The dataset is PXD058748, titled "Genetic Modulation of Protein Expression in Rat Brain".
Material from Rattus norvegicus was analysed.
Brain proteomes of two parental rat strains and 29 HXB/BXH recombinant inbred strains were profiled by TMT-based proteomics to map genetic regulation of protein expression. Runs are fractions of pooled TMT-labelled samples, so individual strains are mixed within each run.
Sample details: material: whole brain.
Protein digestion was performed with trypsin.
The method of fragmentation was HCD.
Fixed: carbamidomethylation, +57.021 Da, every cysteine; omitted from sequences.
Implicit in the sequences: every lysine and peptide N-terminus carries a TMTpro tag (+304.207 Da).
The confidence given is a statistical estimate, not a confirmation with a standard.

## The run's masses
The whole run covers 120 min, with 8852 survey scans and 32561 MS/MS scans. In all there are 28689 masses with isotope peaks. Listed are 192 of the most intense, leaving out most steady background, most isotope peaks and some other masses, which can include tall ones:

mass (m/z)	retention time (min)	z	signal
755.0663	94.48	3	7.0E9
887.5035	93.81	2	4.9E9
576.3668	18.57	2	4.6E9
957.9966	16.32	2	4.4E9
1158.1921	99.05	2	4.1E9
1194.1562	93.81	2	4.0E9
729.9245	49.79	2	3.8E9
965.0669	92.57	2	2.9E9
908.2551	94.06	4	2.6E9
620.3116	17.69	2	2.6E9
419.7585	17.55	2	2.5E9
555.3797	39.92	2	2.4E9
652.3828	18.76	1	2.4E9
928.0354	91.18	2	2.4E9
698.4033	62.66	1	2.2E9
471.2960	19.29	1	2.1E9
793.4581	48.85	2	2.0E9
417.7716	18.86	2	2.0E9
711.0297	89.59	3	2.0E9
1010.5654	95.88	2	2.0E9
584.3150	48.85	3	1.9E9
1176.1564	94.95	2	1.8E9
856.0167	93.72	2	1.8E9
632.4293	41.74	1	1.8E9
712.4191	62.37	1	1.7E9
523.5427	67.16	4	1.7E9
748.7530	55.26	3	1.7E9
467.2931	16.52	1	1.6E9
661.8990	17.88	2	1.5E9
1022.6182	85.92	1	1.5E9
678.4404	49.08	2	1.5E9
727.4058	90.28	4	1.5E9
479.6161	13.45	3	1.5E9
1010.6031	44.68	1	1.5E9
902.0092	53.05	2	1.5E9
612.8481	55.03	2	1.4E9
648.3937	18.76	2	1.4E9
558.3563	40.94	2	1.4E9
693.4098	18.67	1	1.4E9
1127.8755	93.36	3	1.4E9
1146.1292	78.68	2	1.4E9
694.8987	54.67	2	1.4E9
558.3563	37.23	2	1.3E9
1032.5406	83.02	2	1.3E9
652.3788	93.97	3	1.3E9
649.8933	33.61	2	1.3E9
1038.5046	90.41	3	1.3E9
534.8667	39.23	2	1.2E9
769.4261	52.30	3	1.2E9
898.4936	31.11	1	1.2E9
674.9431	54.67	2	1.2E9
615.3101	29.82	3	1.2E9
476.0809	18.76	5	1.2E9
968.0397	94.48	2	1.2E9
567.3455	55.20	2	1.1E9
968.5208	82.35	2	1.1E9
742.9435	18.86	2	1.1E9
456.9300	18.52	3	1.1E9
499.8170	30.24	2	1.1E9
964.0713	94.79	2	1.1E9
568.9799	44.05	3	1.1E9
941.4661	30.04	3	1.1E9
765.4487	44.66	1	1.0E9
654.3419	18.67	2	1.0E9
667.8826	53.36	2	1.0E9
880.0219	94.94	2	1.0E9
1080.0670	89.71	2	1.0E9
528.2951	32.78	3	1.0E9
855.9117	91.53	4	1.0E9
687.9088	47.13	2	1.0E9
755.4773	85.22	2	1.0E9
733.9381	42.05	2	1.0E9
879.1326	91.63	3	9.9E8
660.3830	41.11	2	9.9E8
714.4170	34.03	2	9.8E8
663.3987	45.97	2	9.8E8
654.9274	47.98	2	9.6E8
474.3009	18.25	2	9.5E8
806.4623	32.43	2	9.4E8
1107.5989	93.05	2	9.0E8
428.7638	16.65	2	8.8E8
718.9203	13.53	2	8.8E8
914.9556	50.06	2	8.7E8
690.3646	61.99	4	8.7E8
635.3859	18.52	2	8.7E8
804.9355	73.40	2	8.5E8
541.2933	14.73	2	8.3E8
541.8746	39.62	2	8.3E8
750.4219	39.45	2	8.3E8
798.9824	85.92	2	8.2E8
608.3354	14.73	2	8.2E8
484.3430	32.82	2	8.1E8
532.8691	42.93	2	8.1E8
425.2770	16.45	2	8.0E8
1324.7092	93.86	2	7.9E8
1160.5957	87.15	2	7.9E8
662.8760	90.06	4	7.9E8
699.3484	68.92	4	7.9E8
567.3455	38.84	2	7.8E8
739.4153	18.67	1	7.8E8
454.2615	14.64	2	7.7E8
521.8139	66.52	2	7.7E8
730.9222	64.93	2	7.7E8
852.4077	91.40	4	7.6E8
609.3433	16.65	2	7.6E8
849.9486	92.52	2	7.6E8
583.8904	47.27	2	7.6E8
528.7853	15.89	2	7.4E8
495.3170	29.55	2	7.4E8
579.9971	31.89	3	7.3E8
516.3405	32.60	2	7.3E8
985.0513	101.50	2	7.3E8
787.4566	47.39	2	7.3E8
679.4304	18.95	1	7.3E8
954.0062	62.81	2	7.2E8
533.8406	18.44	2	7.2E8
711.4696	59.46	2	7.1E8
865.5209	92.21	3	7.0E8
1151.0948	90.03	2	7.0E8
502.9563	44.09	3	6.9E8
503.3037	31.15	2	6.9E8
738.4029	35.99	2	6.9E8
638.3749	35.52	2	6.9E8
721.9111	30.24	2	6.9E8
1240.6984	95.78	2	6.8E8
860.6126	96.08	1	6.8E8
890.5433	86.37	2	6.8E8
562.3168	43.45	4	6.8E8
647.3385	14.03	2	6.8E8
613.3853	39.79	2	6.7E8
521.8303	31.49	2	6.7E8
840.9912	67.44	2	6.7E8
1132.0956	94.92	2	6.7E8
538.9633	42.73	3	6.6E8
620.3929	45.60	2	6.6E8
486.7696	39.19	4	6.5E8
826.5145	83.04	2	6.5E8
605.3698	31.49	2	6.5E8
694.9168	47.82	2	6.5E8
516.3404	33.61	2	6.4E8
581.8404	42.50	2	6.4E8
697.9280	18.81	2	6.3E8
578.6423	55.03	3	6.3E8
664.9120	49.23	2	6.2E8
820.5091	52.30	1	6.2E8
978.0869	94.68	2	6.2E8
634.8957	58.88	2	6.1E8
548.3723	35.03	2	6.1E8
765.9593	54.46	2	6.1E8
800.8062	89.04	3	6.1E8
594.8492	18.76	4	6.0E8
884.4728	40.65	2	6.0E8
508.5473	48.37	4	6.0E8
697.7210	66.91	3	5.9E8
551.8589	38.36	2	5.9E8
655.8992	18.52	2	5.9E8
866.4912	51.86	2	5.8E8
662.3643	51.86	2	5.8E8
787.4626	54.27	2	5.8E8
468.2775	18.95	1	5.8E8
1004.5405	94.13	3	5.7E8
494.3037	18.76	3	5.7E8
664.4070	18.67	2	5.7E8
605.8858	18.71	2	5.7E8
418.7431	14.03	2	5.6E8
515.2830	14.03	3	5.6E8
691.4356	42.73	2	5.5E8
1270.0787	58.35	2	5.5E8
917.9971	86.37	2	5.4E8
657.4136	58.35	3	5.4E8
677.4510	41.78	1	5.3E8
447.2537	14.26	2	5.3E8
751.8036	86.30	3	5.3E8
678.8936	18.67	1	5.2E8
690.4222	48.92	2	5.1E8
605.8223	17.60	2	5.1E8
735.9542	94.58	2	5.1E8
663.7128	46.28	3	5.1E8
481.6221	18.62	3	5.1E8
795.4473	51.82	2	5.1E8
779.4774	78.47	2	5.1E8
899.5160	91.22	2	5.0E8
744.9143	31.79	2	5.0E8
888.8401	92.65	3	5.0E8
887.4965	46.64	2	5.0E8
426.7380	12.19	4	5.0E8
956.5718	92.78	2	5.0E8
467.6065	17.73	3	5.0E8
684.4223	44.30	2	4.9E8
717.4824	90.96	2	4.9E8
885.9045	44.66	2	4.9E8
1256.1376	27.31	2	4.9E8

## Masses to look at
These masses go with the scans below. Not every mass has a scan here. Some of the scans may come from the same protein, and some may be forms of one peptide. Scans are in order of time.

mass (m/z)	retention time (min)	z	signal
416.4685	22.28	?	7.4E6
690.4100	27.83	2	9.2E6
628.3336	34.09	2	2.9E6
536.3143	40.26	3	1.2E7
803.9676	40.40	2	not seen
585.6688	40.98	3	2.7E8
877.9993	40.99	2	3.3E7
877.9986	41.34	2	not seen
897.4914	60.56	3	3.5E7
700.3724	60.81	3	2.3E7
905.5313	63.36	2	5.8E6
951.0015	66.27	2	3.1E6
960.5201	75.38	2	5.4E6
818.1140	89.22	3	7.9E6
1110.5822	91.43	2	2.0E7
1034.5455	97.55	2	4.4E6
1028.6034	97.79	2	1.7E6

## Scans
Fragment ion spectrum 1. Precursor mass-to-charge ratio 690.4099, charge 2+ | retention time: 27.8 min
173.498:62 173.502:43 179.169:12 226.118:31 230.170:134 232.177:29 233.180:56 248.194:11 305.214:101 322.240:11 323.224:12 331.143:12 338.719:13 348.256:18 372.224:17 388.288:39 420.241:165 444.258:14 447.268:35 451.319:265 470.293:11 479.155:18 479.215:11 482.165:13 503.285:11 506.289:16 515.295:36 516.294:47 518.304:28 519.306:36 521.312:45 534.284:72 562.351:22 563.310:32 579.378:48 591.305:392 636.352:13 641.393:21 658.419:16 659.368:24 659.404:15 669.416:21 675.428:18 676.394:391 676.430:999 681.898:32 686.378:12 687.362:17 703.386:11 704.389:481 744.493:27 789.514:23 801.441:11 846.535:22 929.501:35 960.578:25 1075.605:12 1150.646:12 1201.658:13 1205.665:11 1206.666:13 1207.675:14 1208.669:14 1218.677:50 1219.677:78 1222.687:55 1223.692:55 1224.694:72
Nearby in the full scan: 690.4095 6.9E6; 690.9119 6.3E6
Fragment ions:
* 451.319 = y1
* 579.378 = y2
* 676.430 = y3
* 789.514 = y4
* 846.535 = y5
* 960.578 = y6
* 420.241 = b1
* 534.284 = b2
* 591.305 = b3
* 704.389 = b4
* 801.441 = b5
* 929.501 = b6
* 562.351 = y2-NH3
* 658.419 = y3-H2O
* 659.404 = y3-NH3
* 686.378 = b4-H2O
* 687.362 = b4-NH3
* 506.289 = a2
* 563.310 = a3
* 676.394 = a4
* 681.898 = parent-NH3 2+
* 226.118 = internal-PQ
* 305.214 = tag ion
Ranking:
* DNGIPQK | high
From: Cadherin EGF LAG seven-pass G-type receptor 2 (Celsr2, Q9QYP2) (or a close relative)

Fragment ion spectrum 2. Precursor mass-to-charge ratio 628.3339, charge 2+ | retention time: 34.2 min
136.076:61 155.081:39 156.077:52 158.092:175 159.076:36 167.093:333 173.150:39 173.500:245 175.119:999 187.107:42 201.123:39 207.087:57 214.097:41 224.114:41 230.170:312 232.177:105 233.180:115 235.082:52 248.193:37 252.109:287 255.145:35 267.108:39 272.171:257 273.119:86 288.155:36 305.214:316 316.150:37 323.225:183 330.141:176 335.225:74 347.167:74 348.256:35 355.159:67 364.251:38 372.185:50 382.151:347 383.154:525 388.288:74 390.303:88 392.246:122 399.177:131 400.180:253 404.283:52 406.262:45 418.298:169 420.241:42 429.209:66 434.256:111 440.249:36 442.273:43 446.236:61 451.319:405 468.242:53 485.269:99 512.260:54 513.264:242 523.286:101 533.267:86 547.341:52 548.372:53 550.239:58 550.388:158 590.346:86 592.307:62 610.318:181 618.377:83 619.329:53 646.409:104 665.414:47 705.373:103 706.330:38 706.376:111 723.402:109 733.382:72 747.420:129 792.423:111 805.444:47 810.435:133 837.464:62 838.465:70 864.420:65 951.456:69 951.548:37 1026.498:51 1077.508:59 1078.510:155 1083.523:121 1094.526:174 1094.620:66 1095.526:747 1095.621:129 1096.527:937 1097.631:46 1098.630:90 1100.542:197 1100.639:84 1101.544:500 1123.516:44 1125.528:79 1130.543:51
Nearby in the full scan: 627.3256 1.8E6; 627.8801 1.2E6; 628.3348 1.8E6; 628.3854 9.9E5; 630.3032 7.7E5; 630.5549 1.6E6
Fragment ions:
* 175.119 = y1
* 347.167 = y3
* 446.236 = y4
* 533.267 = y5
* 733.382 = y7
* 864.420 = y8
* 392.246 = b1
* 523.286 = b2
* 610.318 = b3
* 723.402 = b4
* 810.435 = b5
* 158.092 = y1-NH3
* 273.119 = y2-NH3
* 330.141 = y3-NH3
* 429.209 = y4-NH3
* 592.307 = b3-H2O
* 792.423 = b5-H2O
* 364.251 = a1
* 619.329 = parent-H2O 2+
* 288.155 = internal-SIS
* 305.214 = tag ion
Ranking:
* SMSISVGDR | high
From: RCG56561 (rCG_56561, A6IA53)

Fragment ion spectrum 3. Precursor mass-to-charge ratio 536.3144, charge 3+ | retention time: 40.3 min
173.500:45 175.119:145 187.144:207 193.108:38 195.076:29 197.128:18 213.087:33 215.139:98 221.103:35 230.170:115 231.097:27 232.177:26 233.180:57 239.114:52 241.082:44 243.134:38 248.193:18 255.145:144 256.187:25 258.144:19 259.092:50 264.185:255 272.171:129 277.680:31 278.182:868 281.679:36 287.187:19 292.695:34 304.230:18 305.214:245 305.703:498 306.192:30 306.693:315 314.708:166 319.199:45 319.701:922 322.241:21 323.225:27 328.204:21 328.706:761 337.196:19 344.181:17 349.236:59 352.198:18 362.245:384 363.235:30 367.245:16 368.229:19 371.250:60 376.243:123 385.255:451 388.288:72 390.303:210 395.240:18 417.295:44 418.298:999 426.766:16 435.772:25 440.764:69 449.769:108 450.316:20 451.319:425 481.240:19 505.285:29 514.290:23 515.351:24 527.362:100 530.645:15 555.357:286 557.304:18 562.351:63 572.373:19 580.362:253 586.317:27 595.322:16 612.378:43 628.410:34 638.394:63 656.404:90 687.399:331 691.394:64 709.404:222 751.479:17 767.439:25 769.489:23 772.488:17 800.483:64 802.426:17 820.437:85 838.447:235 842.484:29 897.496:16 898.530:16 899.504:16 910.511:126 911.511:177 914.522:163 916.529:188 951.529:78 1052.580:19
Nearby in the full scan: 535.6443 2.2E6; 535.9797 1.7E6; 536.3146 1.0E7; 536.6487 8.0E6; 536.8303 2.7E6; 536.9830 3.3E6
Fragment ions:
* 451.319 = y1
* 580.362 = y2
* 709.404 = y3
* 838.447 = y4
* 951.529 = y5
* 1052.580 = y6
* 595.322 = y7 2+
* 418.298 = b1
* 555.357 = b2
* 278.182 = b2 2+
* 656.404 = b3
* 328.706 = b3 2+
* 769.489 = b4
* 898.530 = b5
* 449.769 = b5 2+
* 514.290 = b6 2+
* 562.351 = y2-H2O
* 281.679 = y2-H2O 2+
* 691.394 = y3-H2O
* 820.437 = y4-H2O
* 586.317 = y7-H2O 2+
* 638.394 = b3-H2O
* 319.701 = b3-H2O 2+
* 751.479 = b4-H2O
* 376.243 = b4-H2O 2+
* 440.764 = b5-H2O 2+
* 505.285 = b6-H2O 2+
* 390.303 = a1
* 527.362 = a2
* 628.410 = a3
* 187.144 = internal-TL-CO
* 197.128 = internal-TL-H2O
* 215.139 = internal-TL
* 221.103 = internal-HT-H2O
* 231.097 = internal-EE-CO
* 239.114 = internal-HT
* 241.082 = internal-EE-H2O
* 243.134 = internal-LE
* 259.092 = internal-EE
* 344.181 = internal-TLE
* 352.198 = internal-HTL
* 481.240 = internal-HTLE
* 305.214 = tag ion
Ranking:
* LHTLEEEK | high
From: Structural maintenance of chromosomes protein 3 (Smc3, P97690)

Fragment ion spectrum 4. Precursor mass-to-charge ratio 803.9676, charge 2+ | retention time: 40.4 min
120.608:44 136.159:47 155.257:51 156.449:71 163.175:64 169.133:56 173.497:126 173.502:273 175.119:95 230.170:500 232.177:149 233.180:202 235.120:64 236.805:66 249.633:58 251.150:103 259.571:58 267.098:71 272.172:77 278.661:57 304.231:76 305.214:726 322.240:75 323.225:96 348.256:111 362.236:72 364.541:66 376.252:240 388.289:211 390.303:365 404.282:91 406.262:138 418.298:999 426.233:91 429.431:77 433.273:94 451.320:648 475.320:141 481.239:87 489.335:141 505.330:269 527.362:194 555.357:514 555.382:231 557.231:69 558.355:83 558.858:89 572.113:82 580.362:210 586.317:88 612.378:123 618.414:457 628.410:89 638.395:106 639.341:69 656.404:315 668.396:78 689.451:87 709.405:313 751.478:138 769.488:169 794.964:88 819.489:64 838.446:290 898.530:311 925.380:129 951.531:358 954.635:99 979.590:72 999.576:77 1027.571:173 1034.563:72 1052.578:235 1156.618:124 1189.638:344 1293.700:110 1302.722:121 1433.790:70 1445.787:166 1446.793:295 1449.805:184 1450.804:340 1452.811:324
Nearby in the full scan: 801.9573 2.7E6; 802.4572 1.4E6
The same neutral mass as scan 3, in a different charge state and at about the same time. Shared peaks include scan 3's b4, b5, y1, y2, y3, y4, y5 and y6.
Fragment ions:
* 451.320 = y1
* 580.362 = y2
* 709.405 = y3
* 838.446 = y4
* 951.531 = y5
* 1052.578 = y6
* 1189.638 = y7
* 418.298 = b1
* 555.357 = b2
* 656.404 = b3
* 769.488 = b4
* 898.530 = b5
* 1027.571 = b6
* 1156.618 = b7
* 1034.563 = y6-H2O
* 586.317 = y7-H2O 2+
* 638.395 = b3-H2O
* 751.478 = b4-H2O
* 390.303 = a1
* 527.362 = a2
* 628.410 = a3
* 999.576 = a6
* 794.964 = parent-H2O 2+
* 481.239 = internal-HTLE
* 305.214 = tag ion
Ranking:
* LHTLEEEK | high
From: Structural maintenance of chromosomes protein 3 (Smc3, P97690)

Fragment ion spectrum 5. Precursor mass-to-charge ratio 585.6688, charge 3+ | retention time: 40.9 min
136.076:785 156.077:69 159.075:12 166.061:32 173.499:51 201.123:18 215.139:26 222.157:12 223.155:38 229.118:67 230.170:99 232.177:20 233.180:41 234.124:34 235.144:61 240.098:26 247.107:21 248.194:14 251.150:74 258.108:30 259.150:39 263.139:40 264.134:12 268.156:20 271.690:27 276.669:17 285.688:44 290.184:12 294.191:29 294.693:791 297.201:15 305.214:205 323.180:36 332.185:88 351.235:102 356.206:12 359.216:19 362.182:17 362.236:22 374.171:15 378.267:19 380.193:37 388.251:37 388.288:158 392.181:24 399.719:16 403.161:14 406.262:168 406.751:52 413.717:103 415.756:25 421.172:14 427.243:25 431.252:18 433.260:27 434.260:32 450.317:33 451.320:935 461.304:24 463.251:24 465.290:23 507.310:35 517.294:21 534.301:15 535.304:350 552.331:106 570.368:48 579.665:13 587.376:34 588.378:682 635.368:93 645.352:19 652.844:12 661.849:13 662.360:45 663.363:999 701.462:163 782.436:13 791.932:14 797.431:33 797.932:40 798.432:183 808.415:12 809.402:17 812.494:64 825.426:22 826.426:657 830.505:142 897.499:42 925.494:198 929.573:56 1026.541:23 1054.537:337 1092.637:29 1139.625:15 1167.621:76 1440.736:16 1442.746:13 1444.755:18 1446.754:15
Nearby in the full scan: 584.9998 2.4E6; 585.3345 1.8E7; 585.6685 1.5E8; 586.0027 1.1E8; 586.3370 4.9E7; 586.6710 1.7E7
Fragment ions:
* 451.320 = y1
* 588.378 = y2
* 294.693 = y2 2+
* 701.462 = y3
* 351.235 = y3 2+
* 830.505 = y4
* 415.756 = y4 2+
* 929.573 = y5
* 465.290 = y5 2+
* 1092.637 = y6
* 406.262 = b1
* 535.304 = b2
* 663.363 = b3
* 826.426 = b4
* 925.494 = b5
* 1054.537 = b6
* 1167.621 = b7
* 652.844 = b8 2+
* 570.368 = y2-H2O
* 812.494 = y4-H2O
* 406.751 = y4-H2O 2+
* 517.294 = b2-H2O
* 645.352 = b3-H2O
* 808.415 = b4-H2O
* 809.402 = b4-NH3
* 378.267 = a1
* 507.310 = a2
* 635.368 = a3
* 798.432 = a4
* 897.499 = a5
* 1026.541 = a6
* 1139.625 = a7
* 579.665 = parent-H2O 3+
* 201.123 = internal-VE-CO
* 223.155 = internal-LH-CO
* 229.118 = internal-VE
* 235.144 = internal-YV-CO
* 240.098 = internal-EQ-H2O
* 251.150 = internal-LH
* 258.108 = internal-EQ
* 263.139 = internal-YV
* 362.182 = internal-ELH-H2O
* 374.171 = internal-YVE-H2O
* 380.193 = internal-ELH
* 392.181 = internal-YVE
* 403.161 = internal-EQY-H2O
* 421.172 = internal-EQY
* 136.076 = Imm-Y
* 305.214 = tag ion
Ranking:
* TEQYVELHK | high
From: Isoform 4 of Gephyrin (Gphn, Q03555-5) (or a close relative)

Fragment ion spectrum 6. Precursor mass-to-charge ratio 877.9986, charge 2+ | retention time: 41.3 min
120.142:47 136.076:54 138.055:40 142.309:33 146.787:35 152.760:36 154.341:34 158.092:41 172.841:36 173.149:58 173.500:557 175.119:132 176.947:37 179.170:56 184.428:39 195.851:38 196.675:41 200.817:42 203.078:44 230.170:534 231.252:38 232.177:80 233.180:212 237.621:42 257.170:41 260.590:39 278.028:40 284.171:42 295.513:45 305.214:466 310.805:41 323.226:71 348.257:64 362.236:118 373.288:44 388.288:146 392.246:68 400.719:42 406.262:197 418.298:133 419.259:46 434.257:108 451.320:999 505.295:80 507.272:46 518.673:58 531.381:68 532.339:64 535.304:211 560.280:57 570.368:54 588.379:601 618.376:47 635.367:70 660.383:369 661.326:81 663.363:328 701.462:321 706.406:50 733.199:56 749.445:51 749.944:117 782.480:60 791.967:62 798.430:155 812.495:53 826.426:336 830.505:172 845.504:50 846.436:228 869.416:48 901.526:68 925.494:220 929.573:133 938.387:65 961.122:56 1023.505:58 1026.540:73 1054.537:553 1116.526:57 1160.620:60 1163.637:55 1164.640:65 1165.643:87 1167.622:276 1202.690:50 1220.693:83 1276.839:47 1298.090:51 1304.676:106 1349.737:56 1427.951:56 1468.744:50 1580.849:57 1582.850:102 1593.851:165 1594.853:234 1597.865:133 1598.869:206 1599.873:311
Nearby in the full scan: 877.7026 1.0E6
Same neutral mass as scan 5, at another charge and at about the same time. The peaks in common include scan 5's b5, b6, b7, y1, y2, y3, y4 and y5.
Fragment ions:
* 451.320 = y1
* 588.379 = y2
* 701.462 = y3
* 830.505 = y4
* 929.573 = y5
* 1220.693 = y7
* 1349.737 = y8
* 406.262 = b1
* 535.304 = b2
* 663.363 = b3
* 826.426 = b4
* 925.494 = b5
* 1054.537 = b6
* 1167.622 = b7
* 1304.676 = b8
* 570.368 = y2-H2O
* 812.495 = y4-H2O
* 1202.690 = y7-H2O
* 635.367 = a3
* 798.430 = a4
* 1026.540 = a6
* 136.076 = Imm-Y
* 305.214 = tag ion
Ranking:
* TEQYVELHK | high
From: Isoform 4 of Gephyrin (Gphn, Q03555-5) (or a close relative)

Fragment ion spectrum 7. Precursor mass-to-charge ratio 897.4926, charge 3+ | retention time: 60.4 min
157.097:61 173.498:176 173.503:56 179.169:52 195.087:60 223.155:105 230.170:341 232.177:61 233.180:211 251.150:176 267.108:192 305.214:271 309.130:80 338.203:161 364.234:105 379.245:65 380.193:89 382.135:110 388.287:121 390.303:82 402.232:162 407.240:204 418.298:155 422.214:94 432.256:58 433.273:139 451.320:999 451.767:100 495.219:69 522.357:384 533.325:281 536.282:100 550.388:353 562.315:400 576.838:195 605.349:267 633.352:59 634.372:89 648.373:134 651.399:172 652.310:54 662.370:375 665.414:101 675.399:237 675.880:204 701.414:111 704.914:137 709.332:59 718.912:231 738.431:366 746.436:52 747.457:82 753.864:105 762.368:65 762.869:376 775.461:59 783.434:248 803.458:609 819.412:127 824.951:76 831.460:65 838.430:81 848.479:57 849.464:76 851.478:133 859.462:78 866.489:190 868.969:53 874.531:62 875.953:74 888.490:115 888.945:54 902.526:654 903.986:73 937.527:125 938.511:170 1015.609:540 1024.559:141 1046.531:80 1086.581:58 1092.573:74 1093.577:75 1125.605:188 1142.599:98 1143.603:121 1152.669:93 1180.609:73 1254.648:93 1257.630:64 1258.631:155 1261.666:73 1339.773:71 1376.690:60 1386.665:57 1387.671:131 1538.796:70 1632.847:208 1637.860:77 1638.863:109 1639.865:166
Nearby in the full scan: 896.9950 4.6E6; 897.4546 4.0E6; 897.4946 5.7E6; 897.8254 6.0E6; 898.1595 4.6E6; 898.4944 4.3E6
Fragment ions:
* 451.320 = y1
* 522.357 = y2
* 651.399 = y3
* 738.431 = y4
* 866.489 = y5
* 937.527 = y6
* 1024.559 = y7
* 1125.605 = y8
* 1254.648 = y9
* 1538.796 = y12
* 838.430 = y13 2+
* 433.273 = b1
* 562.315 = b2
* 675.399 = b3
* 803.458 = b4
* 902.526 = b5
* 1015.609 = b6
* 1152.669 = b7
* 576.838 = b7 2+
* 605.349 = b8 2+
* 662.370 = b9 2+
* 718.912 = b10 2+
* 783.434 = b11 2+
* 634.372 = y3-NH3
* 848.479 = y5-H2O
* 849.464 = y5-NH3
* 824.951 = b12-H2O 2+
* 903.986 = b14-H2O 2+
* 775.461 = a4
* 874.531 = a5
* 195.087 = internal-HG
* 223.155 = internal-LH-CO
* 251.150 = internal-LH
* 309.130 = internal-HGN
* 407.240 = internal-VLHG
* 422.214 = internal-LHGN
* 305.214 = tag ion
Ranking:
* QELQVLHGNLETSAQSEAK | high
From: Huntingtin interacting protein 1 (Hip1, A0ABK0LGQ7)

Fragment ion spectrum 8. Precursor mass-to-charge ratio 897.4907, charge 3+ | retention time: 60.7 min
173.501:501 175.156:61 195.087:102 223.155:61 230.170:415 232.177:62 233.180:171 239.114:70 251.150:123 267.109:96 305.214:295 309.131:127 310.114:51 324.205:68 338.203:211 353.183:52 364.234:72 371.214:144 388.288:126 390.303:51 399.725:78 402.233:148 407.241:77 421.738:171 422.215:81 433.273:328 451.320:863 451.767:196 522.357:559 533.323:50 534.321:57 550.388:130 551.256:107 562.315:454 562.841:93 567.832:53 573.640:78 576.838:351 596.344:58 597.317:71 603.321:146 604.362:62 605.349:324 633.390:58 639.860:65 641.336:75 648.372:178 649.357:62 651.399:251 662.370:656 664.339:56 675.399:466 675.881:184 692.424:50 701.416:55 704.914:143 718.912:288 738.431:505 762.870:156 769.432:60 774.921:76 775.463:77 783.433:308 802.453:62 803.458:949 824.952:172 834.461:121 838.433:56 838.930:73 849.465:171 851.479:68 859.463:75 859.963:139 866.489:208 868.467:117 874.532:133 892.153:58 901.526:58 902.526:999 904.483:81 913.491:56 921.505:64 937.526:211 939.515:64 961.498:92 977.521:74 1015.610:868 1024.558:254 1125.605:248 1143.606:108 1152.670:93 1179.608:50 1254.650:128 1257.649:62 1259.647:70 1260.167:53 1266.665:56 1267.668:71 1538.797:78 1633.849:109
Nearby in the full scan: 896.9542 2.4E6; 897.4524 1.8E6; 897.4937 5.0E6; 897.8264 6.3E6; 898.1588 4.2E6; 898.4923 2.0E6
Same precursor as scan 7 and at about the same time. The peaks in common include that scan's y4, y5, y6, y7, y8, y9, y12 and y13 2+.
Fragment ions:
* 451.320 = y1
* 522.357 = y2
* 651.399 = y3
* 738.431 = y4
* 866.489 = y5
* 937.526 = y6
* 1024.558 = y7
* 1125.605 = y8
* 1254.650 = y9
* 1538.797 = y12
* 838.433 = y13 2+
* 433.273 = b1
* 562.315 = b2
* 675.399 = b3
* 803.458 = b4
* 902.526 = b5
* 1015.610 = b6
* 1152.670 = b7
* 576.838 = b7 2+
* 605.349 = b8 2+
* 662.370 = b9 2+
* 718.912 = b10 2+
* 783.433 = b11 2+
* 633.390 = y3-H2O
* 849.465 = y5-NH3
* 567.832 = b7-H2O 2+
* 596.344 = b8-H2O 2+
* 774.921 = b11-NH3 2+
* 824.952 = b12-H2O 2+
* 868.467 = b13-H2O 2+
* 904.483 = b14-NH3 2+
* 534.321 = a2
* 775.463 = a4
* 874.532 = a5
* 195.087 = internal-HG
* 223.155 = internal-LH-CO
* 251.150 = internal-LH
* 309.131 = internal-HGN
* 407.241 = internal-VLHG
* 422.215 = internal-LHGN
* 305.214 = tag ion
* 838.930 = y13 2+ isotope
Ranking:
* QELQVLHGNLETSAQSEAK | high
From: Huntingtin interacting protein 1 (Hip1, A0ABK0LGQ7)

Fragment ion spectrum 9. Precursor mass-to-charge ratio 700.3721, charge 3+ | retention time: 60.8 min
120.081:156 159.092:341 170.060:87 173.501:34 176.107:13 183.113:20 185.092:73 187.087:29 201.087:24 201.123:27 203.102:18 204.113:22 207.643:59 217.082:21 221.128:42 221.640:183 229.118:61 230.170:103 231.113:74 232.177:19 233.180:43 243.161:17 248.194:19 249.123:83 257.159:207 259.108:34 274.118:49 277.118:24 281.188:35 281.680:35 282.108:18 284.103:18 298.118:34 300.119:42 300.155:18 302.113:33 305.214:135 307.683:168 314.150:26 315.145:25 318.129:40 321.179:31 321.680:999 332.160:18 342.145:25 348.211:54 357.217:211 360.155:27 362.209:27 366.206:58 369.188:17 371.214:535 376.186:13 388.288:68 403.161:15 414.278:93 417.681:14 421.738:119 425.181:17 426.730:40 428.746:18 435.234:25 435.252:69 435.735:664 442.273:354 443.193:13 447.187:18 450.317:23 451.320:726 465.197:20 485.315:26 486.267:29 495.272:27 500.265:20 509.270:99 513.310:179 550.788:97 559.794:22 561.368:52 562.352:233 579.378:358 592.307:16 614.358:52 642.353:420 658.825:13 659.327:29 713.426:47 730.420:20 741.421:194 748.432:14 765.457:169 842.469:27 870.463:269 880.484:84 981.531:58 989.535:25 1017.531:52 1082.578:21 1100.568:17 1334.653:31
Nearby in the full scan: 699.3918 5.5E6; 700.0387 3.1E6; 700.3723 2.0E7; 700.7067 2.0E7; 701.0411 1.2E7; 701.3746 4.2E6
Fragment ions:
* 451.320 = y1
* 579.378 = y2
* 765.457 = y3
* 880.484 = y4
* 981.531 = y5
* 1082.578 = y6
* 442.273 = b1
* 221.640 = b1 2+
* 513.310 = b2
* 257.159 = b2 2+
* 642.353 = b3
* 321.680 = b3 2+
* 741.421 = b4
* 371.214 = b4 2+
* 870.463 = b5
* 435.735 = b5 2+
* 1017.531 = b6
* 509.270 = b6 2+
* 559.794 = b7 2+
* 1334.653 = b9
* 561.368 = y2-H2O
* 562.352 = y2-NH3
* 281.680 = y2-NH3 2+
* 748.432 = y3-NH3
* 362.209 = b4-H2O 2+
* 426.730 = b5-H2O 2+
* 500.265 = b6-H2O 2+
* 1100.568 = b7-H2O
* 550.788 = b7-H2O 2+
* 658.825 = b9-H2O 2+
* 414.278 = a1
* 485.315 = a2
* 614.358 = a3
* 713.426 = a4
* 842.469 = a5
* 989.535 = a6
* 185.092 = internal-TT-H2O
* 201.087 = internal-AE
* 201.123 = internal-EV-CO
* 203.102 = internal-TT
* 217.082 = internal-TD
* 221.128 = internal-FT-CO
* 229.118 = internal-EV
* 231.113 = internal-FT-H2O
* 249.123 = internal-FT
* 259.108 = internal-EF-H2O
* 274.118 = internal-DW-CO
* 277.118 = internal-EF
* 300.119 = internal-TTD-H2O
* 300.155 = internal-AEV
* 302.113 = internal-DW
* 315.145 = internal-WQ
* 318.129 = internal-TTD
* 376.186 = internal-VEF
* 403.161 = internal-TDW
* 465.197 = internal-FTTD
* 120.081 = Imm-F
* 159.092 = Imm-W
* 305.214 = tag ion
Ranking:
* HAEVEFTTDWQK | high
From: CCA tRNA nucleotidyltransferase 1, mitochondrial (Trnt1, Q4VBH2)

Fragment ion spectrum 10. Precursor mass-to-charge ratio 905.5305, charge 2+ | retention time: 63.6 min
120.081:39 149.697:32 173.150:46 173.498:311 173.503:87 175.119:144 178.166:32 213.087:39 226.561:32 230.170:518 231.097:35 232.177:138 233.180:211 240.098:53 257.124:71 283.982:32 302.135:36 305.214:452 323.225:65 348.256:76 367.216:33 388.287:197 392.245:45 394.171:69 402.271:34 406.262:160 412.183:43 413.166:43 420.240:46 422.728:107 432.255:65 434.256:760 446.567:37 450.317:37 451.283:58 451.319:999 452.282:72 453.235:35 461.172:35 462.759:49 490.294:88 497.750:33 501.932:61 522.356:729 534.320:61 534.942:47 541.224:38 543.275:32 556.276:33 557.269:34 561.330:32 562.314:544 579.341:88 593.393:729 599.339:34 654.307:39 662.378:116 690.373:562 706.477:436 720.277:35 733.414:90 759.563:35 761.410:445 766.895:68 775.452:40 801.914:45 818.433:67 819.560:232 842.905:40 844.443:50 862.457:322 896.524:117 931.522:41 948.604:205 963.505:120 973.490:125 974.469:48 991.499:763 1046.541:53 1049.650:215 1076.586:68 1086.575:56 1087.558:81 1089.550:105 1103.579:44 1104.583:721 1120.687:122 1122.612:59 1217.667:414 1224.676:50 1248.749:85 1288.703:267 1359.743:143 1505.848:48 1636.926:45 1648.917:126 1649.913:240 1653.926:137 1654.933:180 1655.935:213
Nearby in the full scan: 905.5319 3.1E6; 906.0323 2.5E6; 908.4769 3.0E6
Fragment ions:
* 451.319 = y1
* 522.356 = y2
* 593.393 = y3
* 706.477 = y4
* 819.560 = y5
* 948.604 = y6
* 1049.650 = y7
* 1120.687 = y8
* 1248.749 = y9
* 434.256 = b1
* 562.314 = b2
* 690.373 = b3
* 761.410 = b4
* 862.457 = b5
* 991.499 = b6
* 1104.583 = b7
* 1217.667 = b8
* 1288.703 = b9
* 1359.743 = b10
* 844.443 = b5-H2O
* 973.490 = b6-H2O
* 974.469 = b6-NH3
* 1086.575 = b7-H2O
* 1087.558 = b7-NH3
* 406.262 = a1
* 534.320 = a2
* 662.378 = a3
* 733.414 = a4
* 963.505 = a6
* 1076.586 = a7
* 896.524 = parent-H2O 2+
* 213.087 = internal-TE-H2O
* 231.097 = internal-TE
* 257.124 = internal-QQ
* 302.135 = internal-ATE
* 305.214 = tag ion
Ranking:
* EQQATELLAAK | high
From: Kinesin-like protein KIF3C (Kif3c, O55165)

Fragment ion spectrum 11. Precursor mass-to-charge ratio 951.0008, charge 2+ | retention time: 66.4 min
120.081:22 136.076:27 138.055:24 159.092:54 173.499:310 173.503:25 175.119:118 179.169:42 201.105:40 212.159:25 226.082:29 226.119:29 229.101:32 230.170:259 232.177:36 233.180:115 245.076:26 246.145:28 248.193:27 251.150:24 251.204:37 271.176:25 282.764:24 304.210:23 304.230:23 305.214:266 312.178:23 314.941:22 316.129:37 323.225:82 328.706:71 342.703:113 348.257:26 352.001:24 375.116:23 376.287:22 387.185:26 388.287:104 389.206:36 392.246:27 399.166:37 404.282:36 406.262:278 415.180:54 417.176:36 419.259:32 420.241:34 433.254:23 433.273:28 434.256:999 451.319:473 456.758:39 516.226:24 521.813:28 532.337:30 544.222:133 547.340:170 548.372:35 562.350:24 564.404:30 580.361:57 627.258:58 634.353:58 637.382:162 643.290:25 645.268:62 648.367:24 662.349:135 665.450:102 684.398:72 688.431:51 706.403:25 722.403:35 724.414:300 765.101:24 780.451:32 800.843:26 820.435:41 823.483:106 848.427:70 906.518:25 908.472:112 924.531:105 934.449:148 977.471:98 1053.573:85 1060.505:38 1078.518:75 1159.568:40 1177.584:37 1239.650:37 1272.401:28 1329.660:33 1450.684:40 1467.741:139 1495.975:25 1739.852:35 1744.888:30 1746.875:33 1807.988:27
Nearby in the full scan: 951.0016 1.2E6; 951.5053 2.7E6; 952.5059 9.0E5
Fragment ions:
* 451.319 = y1
* 580.361 = y2
* 637.382 = y3
* 724.414 = y4
* 823.483 = y5
* 924.531 = y6
* 1053.573 = y7
* 1239.650 = y8
* 1467.741 = y10
* 434.256 = b1
* 662.349 = b3
* 848.427 = b4
* 977.471 = b5
* 1078.518 = b6
* 1177.584 = b7
* 1450.684 = b10
* 562.350 = y2-H2O
* 706.403 = y4-H2O
* 906.518 = y6-H2O
* 1060.505 = b6-H2O
* 1159.568 = b7-H2O
* 406.262 = a1
* 634.353 = a3
* 820.435 = a4
* 201.105 = internal-PM-CO
* 229.101 = internal-PM
* 316.129 = internal-WE
* 399.166 = internal-WET-H2O
* 415.180 = internal-PMW
* 417.176 = internal-WET
* 544.222 = internal-PMWE
* 645.268 = internal-PMWET
* 159.092 = Imm-W
* 305.214 = tag ion
Ranking:
* EPMWETVSGEK | high
From: Small ribosomal subunit protein uS10m (Mrps10, Q7TQ82)

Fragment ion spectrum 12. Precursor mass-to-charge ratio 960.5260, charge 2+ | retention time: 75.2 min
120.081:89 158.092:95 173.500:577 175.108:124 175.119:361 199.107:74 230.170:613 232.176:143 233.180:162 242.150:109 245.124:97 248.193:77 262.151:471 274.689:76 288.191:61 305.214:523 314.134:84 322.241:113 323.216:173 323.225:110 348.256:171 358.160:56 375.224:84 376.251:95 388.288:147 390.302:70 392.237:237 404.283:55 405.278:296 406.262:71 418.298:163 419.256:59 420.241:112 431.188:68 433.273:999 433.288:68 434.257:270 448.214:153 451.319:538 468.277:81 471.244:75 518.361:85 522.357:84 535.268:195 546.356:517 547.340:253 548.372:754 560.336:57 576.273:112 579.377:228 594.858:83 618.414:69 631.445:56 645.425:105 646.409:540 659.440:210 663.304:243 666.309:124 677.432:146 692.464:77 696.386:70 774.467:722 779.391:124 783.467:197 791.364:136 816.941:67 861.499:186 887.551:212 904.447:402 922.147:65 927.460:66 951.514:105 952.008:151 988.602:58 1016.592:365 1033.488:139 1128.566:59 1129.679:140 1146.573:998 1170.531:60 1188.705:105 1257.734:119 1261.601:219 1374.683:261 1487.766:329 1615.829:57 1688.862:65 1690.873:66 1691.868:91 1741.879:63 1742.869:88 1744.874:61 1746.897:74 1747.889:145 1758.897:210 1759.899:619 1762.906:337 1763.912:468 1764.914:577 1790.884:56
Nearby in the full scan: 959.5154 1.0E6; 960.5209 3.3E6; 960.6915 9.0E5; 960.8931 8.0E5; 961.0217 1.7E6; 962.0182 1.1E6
Fragment ions:
* 175.119 = y1
* 262.151 = y2
* 448.214 = y4
* 576.273 = y5
* 663.304 = y6
* 791.364 = y7
* 904.447 = y8
* 1033.488 = y9
* 1146.573 = y10
* 1261.601 = y11
* 1374.683 = y12
* 1487.766 = y13
* 433.273 = b1
* 546.356 = b2
* 659.440 = b3
* 774.467 = b4
* 887.551 = b5
* 1016.592 = b6
* 1129.679 = b7
* 1257.734 = b8
* 158.092 = y1-NH3
* 245.124 = y2-NH3
* 431.188 = y4-NH3
* 1128.566 = y10-H2O
* 405.278 = a1
* 518.361 = a2
* 631.445 = a3
* 988.602 = a6
* 951.514 = parent-H2O 2+
* 952.008 = parent-NH3 2+
* 242.150 = internal-LQ
* 358.160 = internal-DLE
* 471.244 = internal-LDLE
* 305.214 = tag ion
Ranking:
* QLLDLELQSQGESR | fairly high
From: Cysteine sulfinic acid decarboxylase (Csad, Q64611)

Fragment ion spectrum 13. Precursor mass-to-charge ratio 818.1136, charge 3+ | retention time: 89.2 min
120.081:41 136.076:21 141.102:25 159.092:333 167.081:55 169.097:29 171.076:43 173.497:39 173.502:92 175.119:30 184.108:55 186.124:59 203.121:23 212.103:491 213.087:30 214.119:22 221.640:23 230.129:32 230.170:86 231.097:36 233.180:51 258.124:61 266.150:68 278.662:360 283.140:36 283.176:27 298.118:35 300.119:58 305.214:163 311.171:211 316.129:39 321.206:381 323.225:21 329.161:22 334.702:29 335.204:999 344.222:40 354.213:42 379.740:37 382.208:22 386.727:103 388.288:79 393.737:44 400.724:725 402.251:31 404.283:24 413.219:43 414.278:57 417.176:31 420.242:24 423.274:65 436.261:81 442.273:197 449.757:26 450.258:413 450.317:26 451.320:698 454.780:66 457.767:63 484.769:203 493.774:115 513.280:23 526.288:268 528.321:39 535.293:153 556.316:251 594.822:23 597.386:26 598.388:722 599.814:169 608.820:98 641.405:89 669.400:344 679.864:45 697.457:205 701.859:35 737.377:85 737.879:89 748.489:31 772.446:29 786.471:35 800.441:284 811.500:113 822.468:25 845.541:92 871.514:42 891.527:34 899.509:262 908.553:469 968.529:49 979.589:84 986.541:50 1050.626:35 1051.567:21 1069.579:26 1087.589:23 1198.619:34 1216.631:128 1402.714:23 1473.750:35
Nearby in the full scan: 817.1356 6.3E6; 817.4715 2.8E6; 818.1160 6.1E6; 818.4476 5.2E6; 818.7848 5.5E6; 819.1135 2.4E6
Fragment ions:
* 451.320 = y1
* 598.388 = y2
* 697.457 = y3
* 811.500 = y4
* 908.553 = y5
* 454.780 = y5 2+
* 979.589 = y6
* 1050.626 = y7
* 442.273 = b1
* 221.640 = b1 2+
* 556.316 = b2
* 278.662 = b2 2+
* 669.400 = b3
* 335.204 = b3 2+
* 800.441 = b4
* 400.724 = b4 2+
* 899.509 = b5
* 450.258 = b5 2+
* 986.541 = b6
* 493.774 = b6 2+
* 1087.589 = b7
* 1216.631 = b8
* 608.820 = b8 2+
* 1402.714 = b9
* 701.859 = b9 2+
* 1473.750 = b10
* 737.377 = b10 2+
* 891.527 = y5-NH3
* 968.529 = b6-H2O
* 484.769 = b6-H2O 2+
* 1069.579 = b7-H2O
* 535.293 = b7-H2O 2+
* 1198.619 = b8-H2O
* 599.814 = b8-H2O 2+
* 414.278 = a1
* 528.321 = a2
* 641.405 = a3
* 772.446 = a4
* 871.514 = a5
* 141.102 = internal-AP-CO
* 169.097 = internal-AP
* 184.108 = internal-PN-CO
* 186.124 = internal-NV-CO
* 212.103 = internal-PN
* 213.087 = internal-TE-H2O
* 214.119 = internal-NV
* 230.129 = internal-WA-CO
* 231.097 = internal-TE
* 258.124 = internal-WA
* 283.140 = internal-APN
* 298.118 = internal-EW-H2O
* 311.171 = internal-PNV
* 316.129 = internal-EW
* 329.161 = internal-WAA
* 382.208 = internal-APNV
* 417.176 = internal-TEW
* 120.081 = Imm-F
* 159.092 = Imm-W
* 305.214 = tag ion
* 737.879 = b10 2+ isotope
Ranking:
* HNIMVSTEWAAPNVFK | high
From: Methanethiol oxidase (Selenbp1, Q8VIF7)

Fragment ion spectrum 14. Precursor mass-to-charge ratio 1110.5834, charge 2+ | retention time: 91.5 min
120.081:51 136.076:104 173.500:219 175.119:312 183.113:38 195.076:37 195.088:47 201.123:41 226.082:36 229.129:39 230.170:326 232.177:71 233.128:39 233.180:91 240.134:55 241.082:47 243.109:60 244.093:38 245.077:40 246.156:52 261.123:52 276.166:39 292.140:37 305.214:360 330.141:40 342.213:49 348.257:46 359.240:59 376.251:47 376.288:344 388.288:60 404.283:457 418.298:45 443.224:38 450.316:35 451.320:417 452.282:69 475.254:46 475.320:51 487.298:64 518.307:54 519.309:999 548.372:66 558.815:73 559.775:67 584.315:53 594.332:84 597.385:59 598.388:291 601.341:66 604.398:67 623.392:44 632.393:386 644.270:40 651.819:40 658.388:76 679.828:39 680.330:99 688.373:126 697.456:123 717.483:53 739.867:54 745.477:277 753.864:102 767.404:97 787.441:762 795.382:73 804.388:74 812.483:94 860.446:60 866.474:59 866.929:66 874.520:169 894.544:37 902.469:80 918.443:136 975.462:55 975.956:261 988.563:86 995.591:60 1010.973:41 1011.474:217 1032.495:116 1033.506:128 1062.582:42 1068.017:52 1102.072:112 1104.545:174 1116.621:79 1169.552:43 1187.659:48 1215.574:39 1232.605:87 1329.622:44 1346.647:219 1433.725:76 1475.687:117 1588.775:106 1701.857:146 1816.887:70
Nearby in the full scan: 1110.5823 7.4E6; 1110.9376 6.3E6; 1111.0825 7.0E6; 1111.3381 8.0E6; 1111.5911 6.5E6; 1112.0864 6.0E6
Fragment ions:
* 175.119 = y1
* 246.156 = y2
* 359.240 = y3
* 487.298 = y4
* 601.341 = y5
* 688.373 = y6
* 787.441 = y7
* 902.469 = y8
* 1033.506 = y9
* 1104.545 = y10
* 1232.605 = y11
* 1346.647 = y12
* 1475.687 = y13
* 1588.775 = y14
* 1701.857 = y15
* 1816.887 = y16
* 404.283 = b1
* 519.309 = b2
* 632.393 = b3
* 745.477 = b4
* 874.520 = b5
* 988.563 = b6
* 1116.621 = b7
* 1187.659 = b8
* 1433.725 = b10
* 229.129 = y2-NH3
* 342.213 = y3-NH3
* 584.315 = y5-NH3
* 443.224 = y8-NH3 2+
* 1215.574 = y11-NH3
* 1329.622 = y12-NH3
* 376.288 = a1
* 604.398 = a3
* 717.483 = a4
* 1102.072 = parent-NH3 2+
* 226.082 = internal-EN-H2O
* 243.109 = internal-NQ
* 244.093 = internal-EN
* 330.141 = internal-SNQ
* 305.214 = tag ion
Ranking:
* VDILENQAMDVSNQLAR | high
From: Glutathione S-transferase Mu 4 (Gstm4, Q5BK56)

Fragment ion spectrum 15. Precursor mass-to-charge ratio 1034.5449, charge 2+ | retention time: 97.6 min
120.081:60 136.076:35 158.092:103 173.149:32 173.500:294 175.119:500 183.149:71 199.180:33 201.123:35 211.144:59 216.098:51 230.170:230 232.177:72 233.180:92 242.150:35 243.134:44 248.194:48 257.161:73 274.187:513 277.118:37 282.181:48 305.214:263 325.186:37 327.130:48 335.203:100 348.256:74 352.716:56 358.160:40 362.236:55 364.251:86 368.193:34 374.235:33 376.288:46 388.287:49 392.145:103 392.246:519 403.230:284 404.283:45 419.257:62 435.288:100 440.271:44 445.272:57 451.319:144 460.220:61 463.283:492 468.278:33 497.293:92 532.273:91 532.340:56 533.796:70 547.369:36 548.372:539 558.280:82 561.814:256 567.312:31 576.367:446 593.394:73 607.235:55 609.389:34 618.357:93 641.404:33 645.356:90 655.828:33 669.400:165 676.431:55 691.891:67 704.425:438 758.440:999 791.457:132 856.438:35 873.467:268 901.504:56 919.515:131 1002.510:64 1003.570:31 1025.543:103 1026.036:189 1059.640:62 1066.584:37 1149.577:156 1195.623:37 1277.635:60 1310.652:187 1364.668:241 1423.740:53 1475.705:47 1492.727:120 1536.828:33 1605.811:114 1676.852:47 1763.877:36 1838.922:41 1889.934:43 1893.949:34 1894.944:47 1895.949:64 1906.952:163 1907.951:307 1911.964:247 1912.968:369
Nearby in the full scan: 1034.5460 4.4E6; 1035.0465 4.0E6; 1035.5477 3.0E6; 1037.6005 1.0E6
Fragment ions:
* 175.119 = y1
* 274.187 = y2
* 403.230 = y3
* 532.273 = y4
* 645.356 = y5
* 758.440 = y6
* 873.467 = y7
* 1002.510 = y8
* 1149.577 = y9
* 1277.635 = y10
* 1364.668 = y11
* 1492.727 = y12
* 1605.811 = y13
* 1676.852 = y14
* 392.246 = b1
* 463.283 = b2
* 576.367 = b3
* 704.425 = b4
* 791.457 = b5
* 919.515 = b6
* 1066.584 = b7
* 1195.623 = b8
* 1310.652 = b9
* 1423.740 = b10
* 1536.828 = b11
* 158.092 = y1-NH3
* 257.161 = y2-NH3
* 856.438 = y7-NH3
* 1475.705 = y12-NH3
* 445.272 = b2-H2O
* 901.504 = b6-H2O
* 364.251 = a1
* 435.288 = a2
* 548.372 = a3
* 676.431 = a4
* 1025.543 = parent-H2O 2+
* 1026.036 = parent-NH3 2+
* 216.098 = internal-QS
* 242.150 = internal-LQ
* 243.134 = internal-LE
* 277.118 = internal-FE
* 358.160 = internal-EDL
* 392.145 = internal-FED
* 120.081 = Imm-F
* 305.214 = tag ion
Ranking:
* SALQSQFEDLLEEVR | high
From: A-kinase anchoring protein 9 (Akap9, A0A0G2K548)

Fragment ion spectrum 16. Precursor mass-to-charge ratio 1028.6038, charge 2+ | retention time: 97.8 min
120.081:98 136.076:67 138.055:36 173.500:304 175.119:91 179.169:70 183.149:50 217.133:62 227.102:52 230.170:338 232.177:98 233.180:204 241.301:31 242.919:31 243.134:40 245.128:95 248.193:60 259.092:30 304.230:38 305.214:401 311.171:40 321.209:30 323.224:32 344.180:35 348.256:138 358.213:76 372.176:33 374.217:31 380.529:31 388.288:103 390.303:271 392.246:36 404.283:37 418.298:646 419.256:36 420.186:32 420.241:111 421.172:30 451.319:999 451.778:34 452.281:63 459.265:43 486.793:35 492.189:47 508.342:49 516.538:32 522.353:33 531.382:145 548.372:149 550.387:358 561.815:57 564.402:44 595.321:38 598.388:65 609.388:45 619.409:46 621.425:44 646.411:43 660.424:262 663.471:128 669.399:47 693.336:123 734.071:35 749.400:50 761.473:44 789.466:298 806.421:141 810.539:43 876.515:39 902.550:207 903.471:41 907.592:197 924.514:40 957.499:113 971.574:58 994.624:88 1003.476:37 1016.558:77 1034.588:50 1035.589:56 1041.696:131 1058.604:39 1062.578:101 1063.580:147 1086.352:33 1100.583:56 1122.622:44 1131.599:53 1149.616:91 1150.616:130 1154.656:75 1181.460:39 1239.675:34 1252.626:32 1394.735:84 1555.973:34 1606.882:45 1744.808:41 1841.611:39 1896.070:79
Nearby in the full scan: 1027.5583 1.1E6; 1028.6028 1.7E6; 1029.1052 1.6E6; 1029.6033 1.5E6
Fragment ions:
* 451.319 = y1
* 550.387 = y2
* 663.471 = y3
* 810.539 = y4
* 907.592 = y5
* 994.624 = y6
* 1154.656 = y7
* 418.298 = b1
* 531.382 = b2
* 660.424 = b3
* 789.466 = b4
* 902.550 = b5
* 1062.578 = b6
* 1149.616 = b7
* 1131.599 = b7-H2O
* 390.303 = a1
* 761.473 = a4
* 1034.588 = a6
* 217.133 = internal-PF-CO
* 243.134 = internal-LE
* 245.128 = internal-PF
* 259.092 = internal-EE
* 358.213 = internal-PFI
* 372.176 = internal-LEE
* 492.189 = internal-CSPF
* 120.081 = Imm-F
* 305.214 = tag ion
* 1035.589 = a6 isotope
* 1150.616 = b7 isotope
Ranking:
* ILEELCSPFIVK | high
From: cGMP-dependent protein kinase 2 (Prkg2, Q64595)

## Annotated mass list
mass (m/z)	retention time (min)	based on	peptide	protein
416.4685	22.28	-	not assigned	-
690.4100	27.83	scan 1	DNGIPQK	Celsr2 (or a close relative)
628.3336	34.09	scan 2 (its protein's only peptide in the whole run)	SMSISVGDR	RCG56561 (A6IA53) (rests on one peptide)
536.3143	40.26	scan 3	LHTLEEEK	Smc3
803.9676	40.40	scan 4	LHTLEEEK	Smc3
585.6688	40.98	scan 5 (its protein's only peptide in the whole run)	TEQYVELHK	Gphn (or a close relative) (rests on one peptide)
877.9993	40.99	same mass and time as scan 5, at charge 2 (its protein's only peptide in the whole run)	TEQYVELHK	Gphn (or a close relative) (rests on one peptide)
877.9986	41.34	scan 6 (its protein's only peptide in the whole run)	TEQYVELHK	Gphn (or a close relative) (rests on one peptide)
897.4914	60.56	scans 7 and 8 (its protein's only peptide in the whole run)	QELQVLHGNLETSAQSEAK	Hip1 (rests on one peptide)
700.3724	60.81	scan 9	HAEVEFTTDWQK	Trnt1
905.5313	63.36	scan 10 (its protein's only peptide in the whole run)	EQQATELLAAK	Kif3c (rests on one peptide)
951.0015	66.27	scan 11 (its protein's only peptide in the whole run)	EPMWETVSGEK	Mrps10 (rests on one peptide)
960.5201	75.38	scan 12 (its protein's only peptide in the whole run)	QLLDLELQSQGESR	Csad (rests on one peptide)
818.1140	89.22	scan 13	HNIMVSTEWAAPNVFK	Selenbp1
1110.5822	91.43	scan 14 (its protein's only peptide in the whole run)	VDILENQAMDVSNQLAR	Gstm4 (rests on one peptide)
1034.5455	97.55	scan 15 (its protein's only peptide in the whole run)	SALQSQFEDLLEEVR	Akap9 (rests on one peptide)
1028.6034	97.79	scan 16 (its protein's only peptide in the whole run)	ILEELCSPFIVK	Prkg2 (rests on one peptide)